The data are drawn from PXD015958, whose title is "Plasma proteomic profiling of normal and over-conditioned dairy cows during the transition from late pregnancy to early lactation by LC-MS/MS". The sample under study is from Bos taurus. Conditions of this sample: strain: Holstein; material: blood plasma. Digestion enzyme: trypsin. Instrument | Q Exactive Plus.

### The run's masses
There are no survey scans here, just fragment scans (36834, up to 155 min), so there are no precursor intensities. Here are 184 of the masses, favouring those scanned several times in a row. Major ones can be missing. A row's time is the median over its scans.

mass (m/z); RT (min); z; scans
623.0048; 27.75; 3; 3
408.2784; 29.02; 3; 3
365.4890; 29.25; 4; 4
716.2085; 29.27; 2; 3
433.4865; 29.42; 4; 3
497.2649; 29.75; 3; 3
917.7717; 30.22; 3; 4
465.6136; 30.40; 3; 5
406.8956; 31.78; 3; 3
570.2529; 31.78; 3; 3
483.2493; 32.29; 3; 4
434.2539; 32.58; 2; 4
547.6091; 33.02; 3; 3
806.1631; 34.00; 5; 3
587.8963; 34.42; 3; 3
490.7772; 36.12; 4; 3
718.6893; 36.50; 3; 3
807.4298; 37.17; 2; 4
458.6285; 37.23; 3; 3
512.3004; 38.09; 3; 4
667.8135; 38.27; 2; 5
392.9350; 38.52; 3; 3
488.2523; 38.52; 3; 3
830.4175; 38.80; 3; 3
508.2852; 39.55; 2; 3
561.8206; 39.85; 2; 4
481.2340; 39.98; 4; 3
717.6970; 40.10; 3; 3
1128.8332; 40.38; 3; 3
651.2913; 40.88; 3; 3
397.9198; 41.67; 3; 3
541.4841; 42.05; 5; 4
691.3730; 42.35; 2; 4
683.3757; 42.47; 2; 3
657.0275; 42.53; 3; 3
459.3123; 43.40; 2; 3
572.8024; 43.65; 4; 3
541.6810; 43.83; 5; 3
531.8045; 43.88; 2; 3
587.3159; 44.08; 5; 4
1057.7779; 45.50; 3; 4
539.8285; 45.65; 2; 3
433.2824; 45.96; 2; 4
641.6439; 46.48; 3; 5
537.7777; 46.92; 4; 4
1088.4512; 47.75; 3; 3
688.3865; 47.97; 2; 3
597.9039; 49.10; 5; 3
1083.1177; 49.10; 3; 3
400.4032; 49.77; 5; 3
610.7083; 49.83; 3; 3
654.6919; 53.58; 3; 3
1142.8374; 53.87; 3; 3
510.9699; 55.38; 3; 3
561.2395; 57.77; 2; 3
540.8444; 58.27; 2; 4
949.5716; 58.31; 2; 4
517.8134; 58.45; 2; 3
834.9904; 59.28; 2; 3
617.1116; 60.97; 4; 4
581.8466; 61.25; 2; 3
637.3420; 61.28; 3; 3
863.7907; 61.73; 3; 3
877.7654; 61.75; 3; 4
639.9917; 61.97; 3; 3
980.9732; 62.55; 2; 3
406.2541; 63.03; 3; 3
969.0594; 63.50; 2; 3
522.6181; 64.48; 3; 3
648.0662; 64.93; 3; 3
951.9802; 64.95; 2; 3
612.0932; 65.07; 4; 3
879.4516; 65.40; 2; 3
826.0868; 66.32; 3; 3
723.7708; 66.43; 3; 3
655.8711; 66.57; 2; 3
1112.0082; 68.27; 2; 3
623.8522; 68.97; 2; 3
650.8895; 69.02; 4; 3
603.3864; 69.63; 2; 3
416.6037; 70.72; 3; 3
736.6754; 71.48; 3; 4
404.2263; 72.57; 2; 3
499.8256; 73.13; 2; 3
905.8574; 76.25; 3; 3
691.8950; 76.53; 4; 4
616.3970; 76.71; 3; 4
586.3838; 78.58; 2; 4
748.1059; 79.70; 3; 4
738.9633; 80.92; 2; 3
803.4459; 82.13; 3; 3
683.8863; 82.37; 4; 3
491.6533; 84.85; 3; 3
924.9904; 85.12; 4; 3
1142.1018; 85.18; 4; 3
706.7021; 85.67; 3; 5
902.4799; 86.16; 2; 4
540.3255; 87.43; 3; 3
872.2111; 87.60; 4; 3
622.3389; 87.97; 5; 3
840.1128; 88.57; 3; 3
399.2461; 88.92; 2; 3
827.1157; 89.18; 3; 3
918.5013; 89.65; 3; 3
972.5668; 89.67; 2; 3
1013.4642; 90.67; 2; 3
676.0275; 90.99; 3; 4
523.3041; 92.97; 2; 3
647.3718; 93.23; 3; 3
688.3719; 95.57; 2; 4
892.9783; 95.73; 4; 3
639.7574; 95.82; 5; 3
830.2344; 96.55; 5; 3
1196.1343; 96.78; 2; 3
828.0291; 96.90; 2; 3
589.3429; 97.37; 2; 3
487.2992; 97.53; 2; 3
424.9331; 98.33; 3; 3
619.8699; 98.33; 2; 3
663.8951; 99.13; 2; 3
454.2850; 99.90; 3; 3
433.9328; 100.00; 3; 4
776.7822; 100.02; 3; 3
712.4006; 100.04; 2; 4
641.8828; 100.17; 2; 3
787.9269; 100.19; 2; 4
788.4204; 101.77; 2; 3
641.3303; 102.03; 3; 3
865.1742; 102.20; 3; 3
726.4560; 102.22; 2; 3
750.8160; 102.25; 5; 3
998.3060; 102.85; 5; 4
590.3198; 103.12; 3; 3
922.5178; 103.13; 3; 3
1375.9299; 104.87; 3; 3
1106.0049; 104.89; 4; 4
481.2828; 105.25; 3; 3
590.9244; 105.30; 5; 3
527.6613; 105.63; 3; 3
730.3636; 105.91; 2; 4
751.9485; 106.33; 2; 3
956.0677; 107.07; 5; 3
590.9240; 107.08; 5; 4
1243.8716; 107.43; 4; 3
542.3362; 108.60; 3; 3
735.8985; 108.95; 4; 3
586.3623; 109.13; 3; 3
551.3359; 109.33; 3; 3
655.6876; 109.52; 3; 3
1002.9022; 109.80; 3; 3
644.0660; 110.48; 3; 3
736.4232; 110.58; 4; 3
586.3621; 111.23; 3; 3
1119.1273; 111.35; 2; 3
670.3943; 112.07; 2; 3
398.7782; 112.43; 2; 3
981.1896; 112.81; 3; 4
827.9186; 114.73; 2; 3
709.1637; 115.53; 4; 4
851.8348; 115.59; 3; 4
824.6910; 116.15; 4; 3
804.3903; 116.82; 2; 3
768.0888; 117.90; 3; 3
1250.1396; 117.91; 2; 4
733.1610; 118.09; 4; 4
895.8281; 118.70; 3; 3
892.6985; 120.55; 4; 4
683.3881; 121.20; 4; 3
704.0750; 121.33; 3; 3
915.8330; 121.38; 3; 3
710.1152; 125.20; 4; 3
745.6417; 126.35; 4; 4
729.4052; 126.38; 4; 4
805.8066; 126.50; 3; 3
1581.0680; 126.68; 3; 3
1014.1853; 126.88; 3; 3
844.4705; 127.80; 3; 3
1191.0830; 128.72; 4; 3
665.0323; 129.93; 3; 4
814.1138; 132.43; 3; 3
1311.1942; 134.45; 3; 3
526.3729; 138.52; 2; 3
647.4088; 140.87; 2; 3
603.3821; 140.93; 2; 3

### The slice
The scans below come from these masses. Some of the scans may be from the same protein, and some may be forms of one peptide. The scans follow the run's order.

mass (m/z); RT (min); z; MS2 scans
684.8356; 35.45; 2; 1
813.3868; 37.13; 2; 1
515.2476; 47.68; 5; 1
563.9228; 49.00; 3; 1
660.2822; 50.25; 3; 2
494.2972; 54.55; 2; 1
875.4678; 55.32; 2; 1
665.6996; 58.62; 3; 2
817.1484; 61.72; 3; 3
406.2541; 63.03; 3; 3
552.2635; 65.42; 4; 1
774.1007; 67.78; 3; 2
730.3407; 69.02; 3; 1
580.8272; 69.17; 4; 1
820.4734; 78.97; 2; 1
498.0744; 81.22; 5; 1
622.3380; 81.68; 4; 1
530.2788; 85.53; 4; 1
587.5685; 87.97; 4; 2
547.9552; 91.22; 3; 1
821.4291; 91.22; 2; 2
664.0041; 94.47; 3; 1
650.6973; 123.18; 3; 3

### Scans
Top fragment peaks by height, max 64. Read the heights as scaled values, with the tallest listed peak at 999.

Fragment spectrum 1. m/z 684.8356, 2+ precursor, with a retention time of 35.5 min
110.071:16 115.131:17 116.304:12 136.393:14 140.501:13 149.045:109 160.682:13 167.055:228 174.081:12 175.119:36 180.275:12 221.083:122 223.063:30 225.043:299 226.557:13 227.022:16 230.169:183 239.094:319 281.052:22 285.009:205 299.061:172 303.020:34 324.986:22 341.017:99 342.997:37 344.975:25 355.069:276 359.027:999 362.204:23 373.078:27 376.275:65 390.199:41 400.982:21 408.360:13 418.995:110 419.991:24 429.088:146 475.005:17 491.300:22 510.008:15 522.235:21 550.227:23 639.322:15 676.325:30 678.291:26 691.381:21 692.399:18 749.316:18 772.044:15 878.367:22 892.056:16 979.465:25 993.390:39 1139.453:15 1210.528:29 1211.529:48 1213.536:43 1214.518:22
Candidate: [TMT6plex]-C[Carbamidomethyl]C[Carbamidomethyl]QAEDK[TMT6plex] (confidence 75%)
From: Albumin (ALB, P02769), if the peptide is right
Explained peaks: 230.17 = intact tag, 376.28 = y1, 390.20 = b1, 993.39 = b6, 676.33 = p-NH3^2+, 678.29 = b3, 979.47 = y6, 550.23 = b2, 362.20 = a1, 491.30 = y2, 878.37 = b5, 691.38 = y4, 522.24 = a2, 749.32 = b4

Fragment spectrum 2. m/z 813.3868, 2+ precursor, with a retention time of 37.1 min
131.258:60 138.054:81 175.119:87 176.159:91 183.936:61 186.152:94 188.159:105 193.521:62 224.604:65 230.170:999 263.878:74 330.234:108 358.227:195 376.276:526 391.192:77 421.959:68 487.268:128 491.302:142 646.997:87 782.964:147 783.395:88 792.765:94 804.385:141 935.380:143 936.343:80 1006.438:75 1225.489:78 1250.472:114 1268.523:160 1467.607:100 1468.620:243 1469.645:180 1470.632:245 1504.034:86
Candidate: [TMT6plex]-QEC[Carbamidomethyl]C[Carbamidomethyl]QAEDK[TMT6plex] (confidence 99%)
From: Albumin (ALB, P02769)
Explained peaks: 230.17 = intact tag, 376.28 = y1, 358.23 = b1, 1268.52 = y8, 935.38 = b5, 491.30 = y2, 804.39 = p-H2O^2+, 487.27 = b2, 330.23 = a1, 1006.44 = b6

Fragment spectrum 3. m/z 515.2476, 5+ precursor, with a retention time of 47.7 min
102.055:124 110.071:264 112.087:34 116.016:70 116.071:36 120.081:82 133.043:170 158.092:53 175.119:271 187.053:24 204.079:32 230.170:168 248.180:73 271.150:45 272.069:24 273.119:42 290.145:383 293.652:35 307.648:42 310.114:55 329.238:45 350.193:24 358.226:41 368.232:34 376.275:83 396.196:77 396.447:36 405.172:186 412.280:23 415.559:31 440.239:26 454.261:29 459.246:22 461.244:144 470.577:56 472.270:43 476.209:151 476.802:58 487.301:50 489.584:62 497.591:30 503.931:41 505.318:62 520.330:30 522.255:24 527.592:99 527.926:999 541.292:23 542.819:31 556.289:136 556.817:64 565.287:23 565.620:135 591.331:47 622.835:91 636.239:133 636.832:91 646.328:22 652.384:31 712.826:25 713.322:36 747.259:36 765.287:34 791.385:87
Candidate: [TMT6plex]-VHK[TMT6plex]EC[Carbamidomethyl]C[Carbamidomethyl]HGDLLEC[Carbamidomethyl]ADDR (confidence 99%)
From: Albumin (ALB, P02769)
Explained peaks: 527.93 = b9^3+, 290.15 = y2, 175.12 = y1, 110.07 = imm. H, 405.17 = y3, 133.04 = imm. C(cam), 230.17 = intact tag, 476.21 = y4, 565.62 = b10^3+, 636.24 = y5, 102.06 = imm. E, 636.83 = b6^2+, 791.39 = b9^2+, 556.82 = b5^2+, 489.58 = b8^3+, 476.80 = b4^2+, 470.58 = b7^3+, 310.11 = y5-NH3^2+, 158.09 = y1-NH3, 329.24 = b1, 273.12 = y2-NH3, 765.29 = y6, 112.09 = imm. R-NH3, 412.28 = b3^2+, 646.33 = b12^3+

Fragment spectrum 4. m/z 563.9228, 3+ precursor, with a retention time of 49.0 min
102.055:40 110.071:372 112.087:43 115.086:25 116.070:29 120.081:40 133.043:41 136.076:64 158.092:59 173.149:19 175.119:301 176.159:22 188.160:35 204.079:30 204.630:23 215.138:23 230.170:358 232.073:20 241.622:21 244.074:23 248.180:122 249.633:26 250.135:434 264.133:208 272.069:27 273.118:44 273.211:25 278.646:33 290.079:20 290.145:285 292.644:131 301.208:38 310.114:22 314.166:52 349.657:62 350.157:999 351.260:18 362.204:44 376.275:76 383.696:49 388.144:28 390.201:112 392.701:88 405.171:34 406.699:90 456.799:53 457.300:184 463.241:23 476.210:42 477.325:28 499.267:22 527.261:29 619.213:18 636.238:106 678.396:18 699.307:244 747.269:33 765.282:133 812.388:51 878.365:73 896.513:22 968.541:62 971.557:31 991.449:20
Relative to scan 3, this peptide measures about 882.46 Da lighter. The peaks in common include scan 3's y1, y2, y3, y4, y5 and y6. Moved by the same mass, divided by the ion's charge: scan 3's b9^2+ to 350.16 (b4^2+ here).
Candidate: [TMT6plex]-C[Carbamidomethyl]HGDLLEC[Carbamidomethyl]ADDR (confidence 99%)
From: Albumin (ALB, P02769)
Explained peaks: 350.16 = b4^2+, 110.07 = imm. H, 230.17 = intact tag, 175.12 = y1, 290.15 = y2, 699.31 = b4, 264.13 = b2^2+, 765.28 = y6, 292.64 = b3^2+, 390.20 = b1, 636.24 = y5, 406.70 = b5^2+, 878.37 = y7, 158.09 = y1-NH3, 812.39 = b5, 362.20 = a1, 273.12 = y2-NH3, 112.09 = imm. R-NH3, 476.21 = y4, 133.04 = imm. C(cam), 102.06 = imm. E, 405.17 = y3, 747.27 = y6-H2O, 204.08 = internal-C[Carbamidomethyl]A-CO, 527.26 = b2, 388.14 = y3-NH3, 272.07 = internal-EC[Carbamidomethyl]-H2O, 463.24 = b6^2+, 310.11 = y5-NH3^2+, 499.27 = a2, 290.08 = internal-EC[Carbamidomethyl], 232.07 = internal-C[Carbamidomethyl]A, 991.45 = y8, 619.21 = y5-NH3

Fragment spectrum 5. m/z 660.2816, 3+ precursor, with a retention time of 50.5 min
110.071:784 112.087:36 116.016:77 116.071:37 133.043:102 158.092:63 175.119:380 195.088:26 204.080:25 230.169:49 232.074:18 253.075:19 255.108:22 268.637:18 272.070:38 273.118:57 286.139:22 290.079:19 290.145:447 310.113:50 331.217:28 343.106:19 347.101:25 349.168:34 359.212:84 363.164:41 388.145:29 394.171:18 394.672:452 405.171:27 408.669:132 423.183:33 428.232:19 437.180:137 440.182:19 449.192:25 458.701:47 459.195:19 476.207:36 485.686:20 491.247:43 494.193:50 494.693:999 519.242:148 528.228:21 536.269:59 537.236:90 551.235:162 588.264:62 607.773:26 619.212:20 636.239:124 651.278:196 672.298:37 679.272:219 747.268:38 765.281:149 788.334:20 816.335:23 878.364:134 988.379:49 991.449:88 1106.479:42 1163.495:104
Relative to scan 4, this peptide measures about 289.08 Da heavier. Shared peaks include scan 4's y1, y2, y3, y4, y5, y6, y7 and y8. Shifted by that mass, divided by the ion's charge: scan 4's b1 to 679.27 (b3 here), b2 to 816.34 (b4 here), b2^2+ to 408.67 (b4^2+ here), b3^2+ to 437.18 (b5^2+ here), b4 to 988.38 (b6 here).
Candidate: [TMT6plex]-EC[Carbamidomethyl]C[Carbamidomethyl]HGDLLEC[Carbamidomethyl]ADDR (confidence 99%)
From: Albumin (ALB, P02769)
Explained peaks: 494.69 = b6^2+, 110.07 = imm. H, 290.15 = y2, 175.12 = y1, 679.27 = b3, 651.28 = a3, 551.24 = b7^2+, 765.28 = y6, 519.24 = b2, 437.18 = b5^2+, 878.36 = y7, 408.67 = b4^2+, 636.24 = y5, 1163.50 = y10, 133.04 = imm. C(cam), 991.45 = y8, 359.21 = b1, 158.09 = y1-NH3, 273.12 = y2-NH3, 310.11 = y5-NH3^2+, 230.17 = intact tag, 988.38 = b6, 491.25 = a2, 1106.48 = y9, 747.27 = y6-H2O, 272.07 = internal-EC[Carbamidomethyl]-H2O, 672.30 = b9^2+, 112.09 = imm. R-NH3, 476.21 = y4, 388.15 = y3-NH3, 331.22 = a1, 405.17 = y3, 607.77 = b8^2+, 195.09 = internal-HG, 204.08 = internal-C[Carbamidomethyl]A-CO, 347.10 = internal-C[Carbamidomethyl]AD, 816.34 = b4, 286.14 = internal-GDL, 485.69 = b6-H2O^2+, 619.21 = y5-NH3, 788.33 = a4, 290.08 = internal-EC[Carbamidomethyl], 232.07 = internal-C[Carbamidomethyl]A

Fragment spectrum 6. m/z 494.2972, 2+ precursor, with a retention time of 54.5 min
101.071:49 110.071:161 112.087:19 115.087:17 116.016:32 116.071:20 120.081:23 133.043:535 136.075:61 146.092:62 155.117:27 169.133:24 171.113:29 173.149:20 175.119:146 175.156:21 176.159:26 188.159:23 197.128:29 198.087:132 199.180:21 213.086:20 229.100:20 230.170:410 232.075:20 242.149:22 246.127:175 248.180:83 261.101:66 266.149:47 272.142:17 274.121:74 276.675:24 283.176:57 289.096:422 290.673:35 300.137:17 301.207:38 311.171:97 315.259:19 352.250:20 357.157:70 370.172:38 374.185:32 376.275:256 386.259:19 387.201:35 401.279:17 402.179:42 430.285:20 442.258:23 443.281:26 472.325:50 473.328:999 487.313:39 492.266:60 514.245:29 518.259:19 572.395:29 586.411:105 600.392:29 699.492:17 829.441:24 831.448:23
Candidate: GAC[Carbamidomethyl]LLPK[TMT6plex] (confidence 90%)
From: Albumin (ALB, P02769)
Explained peaks: 473.33 = y2, 133.04 = imm. C(cam), 289.10 = b3, 230.17 = intact tag, 376.28 = y1, 586.41 = y3, 261.10 = a3, 101.07 = a2, 402.18 = b4, 374.19 = a4, 699.49 = y4

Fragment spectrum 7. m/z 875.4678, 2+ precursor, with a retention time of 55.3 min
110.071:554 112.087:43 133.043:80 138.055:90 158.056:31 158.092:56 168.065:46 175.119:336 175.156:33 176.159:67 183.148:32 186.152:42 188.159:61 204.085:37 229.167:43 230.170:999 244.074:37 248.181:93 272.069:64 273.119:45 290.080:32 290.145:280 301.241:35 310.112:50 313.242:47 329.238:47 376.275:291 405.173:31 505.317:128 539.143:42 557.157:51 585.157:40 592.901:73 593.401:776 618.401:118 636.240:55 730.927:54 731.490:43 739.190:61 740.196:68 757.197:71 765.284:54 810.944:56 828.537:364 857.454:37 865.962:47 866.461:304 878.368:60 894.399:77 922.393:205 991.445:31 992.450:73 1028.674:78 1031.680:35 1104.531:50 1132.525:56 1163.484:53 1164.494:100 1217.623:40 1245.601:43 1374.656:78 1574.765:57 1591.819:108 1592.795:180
Candidate: EC[Carbamidomethyl]C[Carbamidomethyl]DK[TMT6plex]PLLEK[TMT6plex] (confidence 99%)
From: Albumin (ALB, P02769)
Explained peaks: 230.17 = intact tag, 593.40 = y6^2+, 828.54 = y5, 866.46 = p-H2O^2+, 376.28 = y1, 922.39 = b5, 505.32 = y2, 618.40 = y3, 133.04 = imm. C(cam), 1374.66 = b9, 894.40 = a5, 272.07 = b2-H2O, 1132.53 = b7, 810.94 = y9^2+, 730.93 = y8^2+, 1104.53 = a7, 731.49 = y4, 290.08 = b2

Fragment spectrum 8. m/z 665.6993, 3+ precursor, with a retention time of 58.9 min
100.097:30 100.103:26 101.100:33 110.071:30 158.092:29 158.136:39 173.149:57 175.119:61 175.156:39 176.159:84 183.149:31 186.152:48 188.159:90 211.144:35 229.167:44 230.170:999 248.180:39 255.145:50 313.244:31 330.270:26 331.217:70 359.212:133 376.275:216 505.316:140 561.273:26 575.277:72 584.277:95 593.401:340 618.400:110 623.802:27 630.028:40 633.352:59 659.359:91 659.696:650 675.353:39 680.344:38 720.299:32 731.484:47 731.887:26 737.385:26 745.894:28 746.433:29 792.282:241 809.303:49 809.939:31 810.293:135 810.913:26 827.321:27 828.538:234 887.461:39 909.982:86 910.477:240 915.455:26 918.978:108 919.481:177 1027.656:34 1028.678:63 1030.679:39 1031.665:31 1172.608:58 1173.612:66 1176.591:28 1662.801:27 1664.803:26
Candidate: unidentified

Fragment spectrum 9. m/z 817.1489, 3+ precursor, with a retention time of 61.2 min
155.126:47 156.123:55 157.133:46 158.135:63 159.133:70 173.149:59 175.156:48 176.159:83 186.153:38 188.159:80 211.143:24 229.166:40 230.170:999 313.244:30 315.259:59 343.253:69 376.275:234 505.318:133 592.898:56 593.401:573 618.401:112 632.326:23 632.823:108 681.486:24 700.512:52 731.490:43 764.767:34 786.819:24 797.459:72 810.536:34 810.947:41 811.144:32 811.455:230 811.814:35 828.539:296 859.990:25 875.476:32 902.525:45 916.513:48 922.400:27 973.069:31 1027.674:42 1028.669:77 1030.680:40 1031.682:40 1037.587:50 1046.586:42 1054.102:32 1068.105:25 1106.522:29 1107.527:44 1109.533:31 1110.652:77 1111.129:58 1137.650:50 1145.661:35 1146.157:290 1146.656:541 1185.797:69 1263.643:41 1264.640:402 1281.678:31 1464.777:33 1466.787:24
Relative to scan 7, this peptide measures about 699.50 Da heavier. Recurring here: scan 7's y1, y2, y3, y4, y5, y6^2+ and y9^2+.
Candidate: [TMT6plex]-LK[TMT6plex]EC[Carbamidomethyl]C[Carbamidomethyl]DK[TMT6plex]PLLEK[TMT6plex] (confidence 99%)
From: Albumin (ALB, P02769)
Explained peaks: 230.17 = intact tag, 593.40 = y6^2+, 1264.64 = b6, 828.54 = y5, 376.28 = y1, 811.46 = b7^2+, 505.32 = y2, 618.40 = y3, 632.82 = b6^2+, 1185.80 = y6, 343.25 = b1, 315.26 = a1, 700.51 = b2, 1037.59 = b11^2+, 916.51 = b9^2+, 731.49 = y4, 810.95 = y9^2+, 810.54 = y5-H2O, 875.48 = y10^2+, 1054.10 = y11^2+, 811.14 = p-H2O^3+, 973.07 = b10^2+, 859.99 = b8^2+, 681.49 = internal-K[TMT6plex]PLL, 211.14 = internal-PL

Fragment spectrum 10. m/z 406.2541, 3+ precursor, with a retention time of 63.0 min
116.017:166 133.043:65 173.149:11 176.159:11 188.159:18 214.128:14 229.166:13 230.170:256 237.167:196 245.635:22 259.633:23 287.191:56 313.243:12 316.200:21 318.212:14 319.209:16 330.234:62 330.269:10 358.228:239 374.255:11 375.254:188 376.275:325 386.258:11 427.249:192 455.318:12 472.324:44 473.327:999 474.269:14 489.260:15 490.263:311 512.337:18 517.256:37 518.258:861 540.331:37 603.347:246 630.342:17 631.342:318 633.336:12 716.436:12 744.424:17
Against scan 6, the neutral mass is about 229.16 Da heavier. The peaks in common include that scan's y1 and y2. Shifted by that mass: that scan's b3 to 518.26, b4 to 631.34.
Candidate: [TMT6plex]-GAC[Carbamidomethyl]LLPK[TMT6plex] (confidence 99%)
From: Albumin (ALB, P02769)
Explained peaks: 473.33 = y2, 518.26 = b3, 376.28 = y1, 631.34 = b4, 490.26 = a3, 230.17 = intact tag, 603.35 = a4, 358.23 = b2, 237.17 = y2^2+, 133.04 = imm. C(cam), 330.23 = a2, 287.19 = b1, 744.42 = b5, 716.44 = a5, 455.32 = y2-H2O

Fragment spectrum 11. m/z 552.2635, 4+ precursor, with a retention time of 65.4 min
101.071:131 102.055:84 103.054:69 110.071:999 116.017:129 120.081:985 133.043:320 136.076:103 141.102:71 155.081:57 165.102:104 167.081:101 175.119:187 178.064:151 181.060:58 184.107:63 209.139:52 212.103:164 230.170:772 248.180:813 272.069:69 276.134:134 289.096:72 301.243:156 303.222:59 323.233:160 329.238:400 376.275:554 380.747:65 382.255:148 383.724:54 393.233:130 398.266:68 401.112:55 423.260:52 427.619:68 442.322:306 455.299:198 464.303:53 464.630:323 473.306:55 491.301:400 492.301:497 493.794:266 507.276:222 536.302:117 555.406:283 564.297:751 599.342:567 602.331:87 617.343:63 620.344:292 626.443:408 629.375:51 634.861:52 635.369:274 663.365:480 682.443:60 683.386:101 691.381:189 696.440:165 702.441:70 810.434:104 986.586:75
Candidate: [TMT6plex]-YNGVFQEC[Carbamidomethyl]C[Carbamidomethyl]QAEDK[TMT6plex] (confidence 99%)
From: Albumin (ALB, P02769)
Explained peaks: 120.08 = imm. F, 230.17 = intact tag, 564.30 = b3, 376.28 = y1, 663.37 = b4, 491.30 = y2, 133.04 = imm. C(cam), 620.34 = y3, 635.37 = a4, 507.28 = b2, 691.38 = y4, 101.07 = imm. Q, 393.23 = b1, 536.30 = a3, 810.43 = b5, 136.08 = imm. Y, 602.33 = y3-H2O, 102.06 = imm. E

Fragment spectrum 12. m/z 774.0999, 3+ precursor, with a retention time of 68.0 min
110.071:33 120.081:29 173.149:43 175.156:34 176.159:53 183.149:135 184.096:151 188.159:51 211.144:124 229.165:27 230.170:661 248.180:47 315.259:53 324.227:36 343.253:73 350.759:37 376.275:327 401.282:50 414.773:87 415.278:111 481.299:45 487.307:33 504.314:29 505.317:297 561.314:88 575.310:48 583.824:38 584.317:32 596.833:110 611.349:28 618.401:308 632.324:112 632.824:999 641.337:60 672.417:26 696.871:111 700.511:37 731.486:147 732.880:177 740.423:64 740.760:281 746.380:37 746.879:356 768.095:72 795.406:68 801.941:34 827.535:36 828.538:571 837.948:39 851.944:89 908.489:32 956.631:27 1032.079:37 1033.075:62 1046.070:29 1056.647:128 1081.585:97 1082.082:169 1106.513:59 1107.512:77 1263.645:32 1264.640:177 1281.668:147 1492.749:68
Against scan 9, the neutral mass is about 129.15 Da lighter. Recurring here: that scan's b2, b6, b6^2+, y1, y2, y3, y4 and y5. Shifted by that mass, divided by the ion's charge: scan 9's b7^2+ to 746.88, b8^2+ to 795.41, b9^2+ to 851.94, b10^2+ to 908.49, y6 to 1056.65.
Candidate: [TMT6plex]-LK[TMT6plex]EC[Carbamidomethyl]C[Carbamidomethyl]DK[Succinyl]PLLEK[TMT6plex] (confidence 90%)
From: Albumin (ALB, P02769)
Explained peaks: 632.82 = b6^2+, 230.17 = intact tag, 828.54 = y5, 746.88 = b7^2+, 376.28 = y1, 618.40 = y3, 505.32 = y2, 1264.64 = b6, 731.49 = y4, 183.15 = internal-PL-CO, 1056.65 = y6, 211.14 = internal-PL, 415.28 = b3^2+, 851.94 = b9^2+, 414.77 = y5^2+, 343.25 = b1, 768.10 = p-H2O^3+, 795.41 = b8^2+, 1492.75 = b7, 315.26 = a1, 575.31 = b5^2+, 350.76 = b2^2+, 700.51 = b2, 324.23 = internal-PLL, 487.31 = y2-H2O, 908.49 = b10^2+

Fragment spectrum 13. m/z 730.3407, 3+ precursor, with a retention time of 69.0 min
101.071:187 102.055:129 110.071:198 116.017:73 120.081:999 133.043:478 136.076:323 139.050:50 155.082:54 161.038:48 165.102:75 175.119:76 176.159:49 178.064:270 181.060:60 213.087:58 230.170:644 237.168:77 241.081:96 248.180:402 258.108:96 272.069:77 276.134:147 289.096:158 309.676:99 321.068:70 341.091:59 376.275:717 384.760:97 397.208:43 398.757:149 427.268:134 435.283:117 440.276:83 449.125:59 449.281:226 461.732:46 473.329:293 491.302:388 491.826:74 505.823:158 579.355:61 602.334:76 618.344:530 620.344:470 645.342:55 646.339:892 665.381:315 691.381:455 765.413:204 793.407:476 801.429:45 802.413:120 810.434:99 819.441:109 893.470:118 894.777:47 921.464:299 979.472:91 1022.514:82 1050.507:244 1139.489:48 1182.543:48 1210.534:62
Against scan 11, this peptide measures about 17.02 Da lighter. Shared peaks include scan 11's y1, y2, y3 and y4. Moved by the same mass: scan 11's b4 to 646.34, b5 to 793.41.
Candidate: [TMT6plex]-YN[Ammonia-loss]GVFQEC[Carbamidomethyl]C[Carbamidomethyl]QAEDK[TMT6plex] (confidence 70%)
From: Albumin (ALB, P02769), if the peptide is right
Explained peaks: 120.08 = imm. F, 646.34 = b4, 376.28 = y1, 230.17 = intact tag, 618.34 = a4, 133.04 = imm. C(cam), 793.41 = b5, 620.34 = y3, 691.38 = y4, 491.30 = y2, 136.08 = imm. Y, 921.46 = b6, 1050.51 = b7, 765.41 = a5, 101.07 = imm. Q, 289.10 = internal-C[Carbamidomethyl]Q, 276.13 = internal-FQ, 102.06 = imm. E, 802.41 = y5-NH3, 893.47 = a6, 819.44 = y5, 258.11 = internal-QE, 979.47 = y6, 1022.51 = a7, 602.33 = y3-H2O, 321.07 = internal-C[Carbamidomethyl]C[Carbamidomethyl], 1210.53 = b8, 449.13 = internal-C[Carbamidomethyl]C[Carbamidomethyl]Q, 1182.54 = a8, 801.43 = y5-H2O

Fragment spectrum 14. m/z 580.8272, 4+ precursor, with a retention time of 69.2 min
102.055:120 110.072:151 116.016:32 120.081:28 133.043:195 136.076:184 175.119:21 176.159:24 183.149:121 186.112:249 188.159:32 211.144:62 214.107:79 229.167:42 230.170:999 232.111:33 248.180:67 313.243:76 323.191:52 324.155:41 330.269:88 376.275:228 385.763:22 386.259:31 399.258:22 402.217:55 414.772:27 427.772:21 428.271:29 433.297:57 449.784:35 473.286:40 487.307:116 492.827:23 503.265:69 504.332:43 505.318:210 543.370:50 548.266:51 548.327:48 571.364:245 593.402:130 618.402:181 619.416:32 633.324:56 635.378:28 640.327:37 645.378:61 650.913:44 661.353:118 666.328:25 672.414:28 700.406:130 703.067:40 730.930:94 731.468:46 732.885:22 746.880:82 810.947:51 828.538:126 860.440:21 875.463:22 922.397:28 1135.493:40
Same neutral mass as scan 12, at another charge. A modification may sit on another residue here, which would move the fragments between the two sites. Recurring here: that scan's b7^2+, y1, y2, y3, y5 and y5^2+.
Candidate: [TMT6plex]-LK[Succinyl]EC[Carbamidomethyl]C[Carbamidomethyl]DK[TMT6plex]PLLEK[TMT6plex] (confidence 90%)
From: Albumin (ALB, P02769)
Explained peaks: 230.17 = intact tag, 571.36 = b2, 376.28 = y1, 505.32 = y2, 133.04 = imm. C(cam), 618.40 = y3, 593.40 = y6^2+, 700.41 = b3, 828.54 = y5, 102.06 = imm. E, 487.31 = y2-H2O, 730.93 = y8^2+, 746.88 = b7^2+, 633.32 = internal-C[Carbamidomethyl]DK[TMT6plex], 810.95 = y9^2+, 543.37 = a2, 650.91 = y7^2+, 1135.49 = b6, 672.41 = a3, 414.77 = y5^2+, 875.46 = y10^2+, 860.44 = b4

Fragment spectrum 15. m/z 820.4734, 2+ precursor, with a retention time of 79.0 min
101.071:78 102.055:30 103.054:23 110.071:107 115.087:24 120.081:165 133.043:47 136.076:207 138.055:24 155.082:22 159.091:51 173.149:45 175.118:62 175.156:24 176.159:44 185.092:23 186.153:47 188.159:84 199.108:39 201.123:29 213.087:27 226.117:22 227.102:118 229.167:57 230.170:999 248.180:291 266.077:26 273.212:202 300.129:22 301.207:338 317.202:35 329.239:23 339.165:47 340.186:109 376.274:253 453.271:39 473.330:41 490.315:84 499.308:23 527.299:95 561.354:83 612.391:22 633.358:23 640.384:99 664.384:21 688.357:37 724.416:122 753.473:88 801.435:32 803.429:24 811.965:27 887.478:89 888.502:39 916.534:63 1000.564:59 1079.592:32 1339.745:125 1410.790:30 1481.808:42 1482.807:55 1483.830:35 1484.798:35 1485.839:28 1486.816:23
Candidate: [TMT6plex]-APELLYYANK[TMT6plex] (confidence 99%)
From: Albumin (ALB, P02769)
Explained peaks: 230.17 = intact tag, 301.21 = b1, 376.27 = y1, 136.08 = imm. Y, 273.21 = a1, 1339.75 = y9, 724.42 = y4, 340.19 = internal-PEL, 640.38 = b4, 527.30 = b3, 887.48 = y5, 753.47 = b5, 490.32 = y2, 561.35 = y3, 916.53 = b6, 1000.56 = y6, 453.27 = internal-PELL, 1079.59 = b7, 102.06 = imm. E, 811.97 = p-NH3^2+, 499.31 = a3, 612.39 = a4

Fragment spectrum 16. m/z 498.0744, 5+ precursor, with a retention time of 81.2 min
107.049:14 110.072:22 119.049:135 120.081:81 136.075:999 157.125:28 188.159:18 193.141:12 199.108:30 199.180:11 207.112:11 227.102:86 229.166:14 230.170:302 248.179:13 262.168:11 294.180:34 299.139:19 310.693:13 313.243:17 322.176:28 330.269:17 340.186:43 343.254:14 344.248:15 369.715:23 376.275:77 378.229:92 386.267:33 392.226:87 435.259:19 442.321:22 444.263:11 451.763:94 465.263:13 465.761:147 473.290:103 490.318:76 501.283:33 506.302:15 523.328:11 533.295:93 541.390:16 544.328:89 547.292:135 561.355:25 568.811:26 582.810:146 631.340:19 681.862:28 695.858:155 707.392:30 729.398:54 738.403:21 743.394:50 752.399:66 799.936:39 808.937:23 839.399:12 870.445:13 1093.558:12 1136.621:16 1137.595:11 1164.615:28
Candidate: unidentified

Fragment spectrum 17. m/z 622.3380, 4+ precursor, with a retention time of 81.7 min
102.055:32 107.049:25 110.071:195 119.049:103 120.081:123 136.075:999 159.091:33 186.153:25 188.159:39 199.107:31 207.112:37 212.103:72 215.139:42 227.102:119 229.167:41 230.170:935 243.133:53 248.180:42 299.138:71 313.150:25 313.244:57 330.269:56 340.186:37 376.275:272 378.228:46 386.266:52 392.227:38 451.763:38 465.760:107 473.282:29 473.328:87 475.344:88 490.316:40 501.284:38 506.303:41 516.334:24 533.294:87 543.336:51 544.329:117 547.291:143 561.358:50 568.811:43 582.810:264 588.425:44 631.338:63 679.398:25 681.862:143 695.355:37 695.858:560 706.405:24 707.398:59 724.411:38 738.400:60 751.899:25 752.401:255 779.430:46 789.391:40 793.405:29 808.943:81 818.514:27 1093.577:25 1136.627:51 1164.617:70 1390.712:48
Candidate: unidentified

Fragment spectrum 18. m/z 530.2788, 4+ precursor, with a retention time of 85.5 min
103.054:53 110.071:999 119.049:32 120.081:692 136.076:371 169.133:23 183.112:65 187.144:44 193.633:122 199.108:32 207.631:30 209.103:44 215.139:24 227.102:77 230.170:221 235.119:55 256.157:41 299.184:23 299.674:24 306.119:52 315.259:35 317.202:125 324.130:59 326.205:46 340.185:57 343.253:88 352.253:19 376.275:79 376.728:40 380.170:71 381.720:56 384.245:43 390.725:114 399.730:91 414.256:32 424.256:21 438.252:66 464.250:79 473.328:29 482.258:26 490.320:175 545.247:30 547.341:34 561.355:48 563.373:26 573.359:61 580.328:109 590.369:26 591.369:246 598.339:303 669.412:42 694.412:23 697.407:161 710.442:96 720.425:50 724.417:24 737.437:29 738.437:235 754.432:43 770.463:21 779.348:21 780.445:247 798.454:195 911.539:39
Compared with scan 15, this peptide measures about 478.15 Da heavier. Recurring here: that scan's y1, y2, y3 and y4. Moved by the same mass: scan 15's b1 to 779.35 (b6 here).
Candidate: HPYFYAPELLYYANK[TMT6plex] (confidence 80%)
From: Albumin (ALB, P02769), if the peptide is right
Explained peaks: 110.07 = imm. H, 120.08 = imm. F, 136.08 = imm. Y, 230.17 = intact tag, 490.32 = y2, 376.28 = y1, 380.17 = b3-H2O, 340.19 = internal-PEL, 235.12 = b2, 561.36 = y3, 545.25 = b4, 724.42 = y4, 779.35 = b6

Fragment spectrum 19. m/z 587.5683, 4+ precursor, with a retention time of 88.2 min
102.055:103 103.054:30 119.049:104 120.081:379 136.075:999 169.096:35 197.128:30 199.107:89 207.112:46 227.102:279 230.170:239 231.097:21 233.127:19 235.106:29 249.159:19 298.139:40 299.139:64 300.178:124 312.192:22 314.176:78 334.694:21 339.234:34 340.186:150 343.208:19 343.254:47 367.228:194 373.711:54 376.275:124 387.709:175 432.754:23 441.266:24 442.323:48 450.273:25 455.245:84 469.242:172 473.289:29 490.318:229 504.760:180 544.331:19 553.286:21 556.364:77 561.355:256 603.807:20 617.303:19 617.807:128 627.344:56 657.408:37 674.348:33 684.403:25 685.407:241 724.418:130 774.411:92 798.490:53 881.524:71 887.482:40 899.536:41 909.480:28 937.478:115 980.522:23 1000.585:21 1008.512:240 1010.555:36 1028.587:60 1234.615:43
Against scan 15, this peptide measures about 707.31 Da heavier. Recurring here: scan 15's y1, y2, y3, y4 and y5. Shifted by that mass: that scan's b1 to 1008.51 (b6 here), b3 to 1234.62 (b8 here).
Candidate: [TMT6plex]-HPYFYAPELLYYANK[TMT6plex] (confidence 99%)
From: Albumin (ALB, P02769)
Explained peaks: 136.08 = imm. Y, 120.08 = imm. F, 227.10 = internal-PE, 561.36 = y3, 1008.51 = b6, 230.17 = intact tag, 490.32 = y2, 367.23 = b1, 504.76 = b6^2+, 387.71 = b4^2+, 469.24 = b5^2+, 340.19 = internal-PEL, 724.42 = y4, 617.81 = b8^2+, 376.28 = y1, 937.48 = b5, 102.06 = imm. E, 774.41 = b4, 199.11 = internal-PE-CO, 314.18 = b3^2+, 627.34 = b3, 207.11 = internal-YA-CO, 1234.62 = b8, 298.14 = internal-APE, 887.48 = y5, 169.10 = internal-AP, 339.23 = a1, 674.35 = b9^2+, 235.11 = internal-YA, 473.29 = y2-NH3, 909.48 = a5, 980.52 = a6, 553.29 = b7^2+, 544.33 = y3-NH3

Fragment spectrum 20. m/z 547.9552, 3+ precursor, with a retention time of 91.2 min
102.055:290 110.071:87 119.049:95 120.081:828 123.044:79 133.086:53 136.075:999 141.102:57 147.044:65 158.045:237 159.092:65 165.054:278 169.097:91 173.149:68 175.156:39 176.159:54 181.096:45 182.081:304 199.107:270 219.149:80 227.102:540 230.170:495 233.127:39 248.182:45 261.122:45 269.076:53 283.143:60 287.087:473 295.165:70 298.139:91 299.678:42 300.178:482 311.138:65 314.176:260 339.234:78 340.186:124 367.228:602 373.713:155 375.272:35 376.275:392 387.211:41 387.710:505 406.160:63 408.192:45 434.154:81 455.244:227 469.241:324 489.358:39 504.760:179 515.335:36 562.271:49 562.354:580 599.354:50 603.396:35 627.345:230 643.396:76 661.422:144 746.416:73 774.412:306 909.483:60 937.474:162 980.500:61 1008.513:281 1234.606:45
Compared with scan 19, the neutral mass is about 705.40 Da lighter. Recurring here: that scan's b3^2+, b4, b4^2+, b5, b5^2+, b6, b6^2+ and b8. Moved by the same mass: that scan's y5 to 182.08 (y1 here).
Candidate: [TMT6plex]-HPYFYAPELLY (confidence 99%)
From: Albumin (ALB, P02769)
Explained peaks: 136.08 = imm. Y, 120.08 = imm. F, 367.23 = b1, 227.10 = internal-PE, 387.71 = b4^2+, 230.17 = intact tag, 469.24 = b5^2+, 774.41 = b4, 182.08 = y1, 102.06 = imm. E, 1008.51 = b6, 199.11 = internal-PE-CO, 314.18 = b3^2+, 627.35 = b3, 504.76 = b6^2+, 937.47 = b5, 340.19 = internal-PEL, 298.14 = internal-APE, 169.10 = internal-AP, 110.07 = imm. H, 339.23 = a1, 746.42 = a4, 295.17 = y2, 311.14 = internal-YF, 909.48 = a5, 283.14 = internal-YF-CO, 141.10 = internal-AP-CO, 599.35 = a3, 408.19 = internal-PYF, 261.12 = internal-PY, 1234.61 = b8, 233.13 = internal-PY-CO

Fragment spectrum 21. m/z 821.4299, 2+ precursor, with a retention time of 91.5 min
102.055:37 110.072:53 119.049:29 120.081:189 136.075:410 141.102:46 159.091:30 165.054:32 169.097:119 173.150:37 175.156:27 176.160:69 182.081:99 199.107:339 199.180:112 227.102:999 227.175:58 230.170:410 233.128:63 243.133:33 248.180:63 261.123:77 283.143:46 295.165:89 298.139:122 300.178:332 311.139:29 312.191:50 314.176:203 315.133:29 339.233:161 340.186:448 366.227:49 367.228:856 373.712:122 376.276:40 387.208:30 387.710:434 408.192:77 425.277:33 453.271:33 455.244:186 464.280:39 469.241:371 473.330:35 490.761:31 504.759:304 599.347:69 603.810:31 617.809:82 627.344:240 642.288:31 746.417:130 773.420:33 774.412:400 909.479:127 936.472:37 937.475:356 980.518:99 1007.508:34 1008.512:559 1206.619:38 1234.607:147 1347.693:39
The same neutral mass as scan 20, in a different charge state and at about the same time. The peaks in common include that scan's b4, b5, b5^2+, b6, b6^2+, b8, y1 and y2.
Candidate: [TMT6plex]-HPYFYAPELLY (confidence 99%)
From: Albumin (ALB, P02769)
Explained peaks: 227.10 = internal-PE, 367.23 = b1, 1008.51 = b6, 340.19 = internal-PEL, 230.17 = intact tag, 136.08 = imm. Y, 774.41 = b4, 469.24 = b5^2+, 937.48 = b5, 199.11 = internal-PE-CO, 504.76 = b6^2+, 627.34 = b3, 120.08 = imm. F, 339.23 = a1, 1234.61 = b8, 746.42 = a4, 909.48 = a5, 298.14 = internal-APE, 169.10 = internal-AP, 199.18 = internal-LL-CO, 182.08 = y1, 980.52 = a6, 295.17 = y2, 617.81 = b8^2+, 408.19 = internal-PYF, 261.12 = internal-PY, 599.35 = a3, 233.13 = internal-PY-CO, 227.18 = internal-LL, 110.07 = imm. H, 141.10 = internal-AP-CO, 283.14 = internal-YF-CO, 1347.69 = b9, 464.28 = b2, 1206.62 = a8, 102.06 = imm. E, 243.13 = internal-EL, 453.27 = internal-PELL, 642.29 = internal-PYFYA, 311.14 = internal-YF

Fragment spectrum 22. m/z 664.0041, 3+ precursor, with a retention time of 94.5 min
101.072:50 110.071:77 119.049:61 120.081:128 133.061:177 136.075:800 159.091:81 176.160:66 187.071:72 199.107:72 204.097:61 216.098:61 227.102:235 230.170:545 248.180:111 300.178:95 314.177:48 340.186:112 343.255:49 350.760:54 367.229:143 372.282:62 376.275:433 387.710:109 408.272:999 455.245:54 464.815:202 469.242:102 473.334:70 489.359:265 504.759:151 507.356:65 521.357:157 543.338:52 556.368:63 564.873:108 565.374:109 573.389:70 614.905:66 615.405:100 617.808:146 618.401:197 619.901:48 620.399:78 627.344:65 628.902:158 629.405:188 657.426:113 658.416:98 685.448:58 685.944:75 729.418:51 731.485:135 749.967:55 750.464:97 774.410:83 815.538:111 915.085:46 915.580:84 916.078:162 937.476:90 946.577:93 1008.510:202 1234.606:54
Relative to scan 21, the neutral mass is about 348.15 Da heavier. Shared peaks include that scan's b3, b4, b5, b5^2+, b6, b6^2+, b8 and b8^2+.
Candidate: [TMT6plex]-HPYFYAPELLYYAN (confidence 99%)
From: Albumin (ALB, P02769)
Explained peaks: 136.08 = imm. Y, 230.17 = intact tag, 1008.51 = b6, 133.06 = y1, 504.76 = b6^2+, 617.81 = b8^2+, 367.23 = b1, 120.08 = imm. F, 340.19 = internal-PEL, 387.71 = b4^2+, 469.24 = b5^2+, 937.48 = b5, 774.41 = b4, 110.07 = imm. H, 187.07 = y2-NH3, 627.34 = b3, 204.10 = y2, 1234.61 = b8, 314.18 = b3^2+

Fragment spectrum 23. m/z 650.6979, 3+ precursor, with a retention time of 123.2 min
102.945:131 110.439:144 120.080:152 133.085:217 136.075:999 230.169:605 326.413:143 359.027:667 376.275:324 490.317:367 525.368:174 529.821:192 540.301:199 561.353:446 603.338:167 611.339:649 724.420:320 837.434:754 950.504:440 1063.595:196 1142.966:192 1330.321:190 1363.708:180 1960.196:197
Compared with scan 15, this peptide measures about 310.14 Da heavier. Shared peaks include that scan's y1, y2, y3 and y4. Shifted by that mass: that scan's b1 to 611.34 (b3 here), b3 to 837.43 (b5 here), b4 to 950.50 (b6 here), b5 to 1063.60 (b7 here).
Candidate: [TMT6plex]-FYAPELLYYANK[TMT6plex] (confidence 99%)
From: Albumin (ALB, P02769)
Explained peaks: 136.08 = imm. Y, 837.43 = b5, 611.34 = b3, 230.17 = intact tag, 561.35 = y3, 950.50 = b6, 490.32 = y2, 376.28 = y1, 724.42 = y4, 540.30 = b2, 1063.60 = b7, 120.08 = imm. F

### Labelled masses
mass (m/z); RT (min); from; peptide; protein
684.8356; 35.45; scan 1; [TMT6plex]-C[Carbamidomethyl]C[Carbamidomethyl]QAEDK[TMT6plex] (uncertain); ALB, if the peptide is right
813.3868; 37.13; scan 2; [TMT6plex]-QEC[Carbamidomethyl]C[Carbamidomethyl]QAEDK[TMT6plex]; ALB
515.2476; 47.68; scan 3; [TMT6plex]-VHK[TMT6plex]EC[Carbamidomethyl]C[Carbamidomethyl]HGDLLEC[Carbamidomethyl]ADDR; ALB
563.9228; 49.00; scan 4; [TMT6plex]-C[Carbamidomethyl]HGDLLEC[Carbamidomethyl]ADDR; ALB
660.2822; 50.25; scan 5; [TMT6plex]-EC[Carbamidomethyl]C[Carbamidomethyl]HGDLLEC[Carbamidomethyl]ADDR; ALB
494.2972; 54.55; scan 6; GAC[Carbamidomethyl]LLPK[TMT6plex]; ALB
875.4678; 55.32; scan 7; EC[Carbamidomethyl]C[Carbamidomethyl]DK[TMT6plex]PLLEK[TMT6plex]; ALB
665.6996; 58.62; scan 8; no label; -
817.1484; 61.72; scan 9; [TMT6plex]-LK[TMT6plex]EC[Carbamidomethyl]C[Carbamidomethyl]DK[TMT6plex]PLLEK[TMT6plex]; ALB
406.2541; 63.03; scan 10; [TMT6plex]-GAC[Carbamidomethyl]LLPK[TMT6plex]; ALB
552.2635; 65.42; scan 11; [TMT6plex]-YNGVFQEC[Carbamidomethyl]C[Carbamidomethyl]QAEDK[TMT6plex]; ALB
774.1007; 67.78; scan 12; [TMT6plex]-LK[TMT6plex]EC[Carbamidomethyl]C[Carbamidomethyl]DK[Succinyl]PLLEK[TMT6plex]; ALB
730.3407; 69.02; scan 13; [TMT6plex]-YN[Ammonia-loss]GVFQEC[Carbamidomethyl]C[Carbamidomethyl]QAEDK[TMT6plex] (uncertain); ALB, if the peptide is right
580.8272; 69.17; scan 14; [TMT6plex]-LK[Succinyl]EC[Carbamidomethyl]C[Carbamidomethyl]DK[TMT6plex]PLLEK[TMT6plex]; ALB
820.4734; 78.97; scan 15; [TMT6plex]-APELLYYANK[TMT6plex]; ALB
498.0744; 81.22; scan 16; no label; -
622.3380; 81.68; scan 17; no label; -
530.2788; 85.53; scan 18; HPYFYAPELLYYANK[TMT6plex] (uncertain); ALB, if the peptide is right
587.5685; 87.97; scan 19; [TMT6plex]-HPYFYAPELLYYANK[TMT6plex]; ALB
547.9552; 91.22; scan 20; [TMT6plex]-HPYFYAPELLY; ALB
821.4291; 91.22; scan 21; [TMT6plex]-HPYFYAPELLY; ALB
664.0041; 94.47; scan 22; [TMT6plex]-HPYFYAPELLYYAN; ALB
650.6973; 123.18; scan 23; [TMT6plex]-FYAPELLYYANK[TMT6plex]; ALB

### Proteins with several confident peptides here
- Scans 2, 3, 4, 5, 6, 7, 9, 10, 11, 12, 14, 15, 19, 20, 21, 22 and 23: 13 peptides of Albumin (ALB, P02769). These scans cover residues 169-204, 264-280 and 298-309 of its 607 residues. Scans 1, 13 and 18 may belong here too.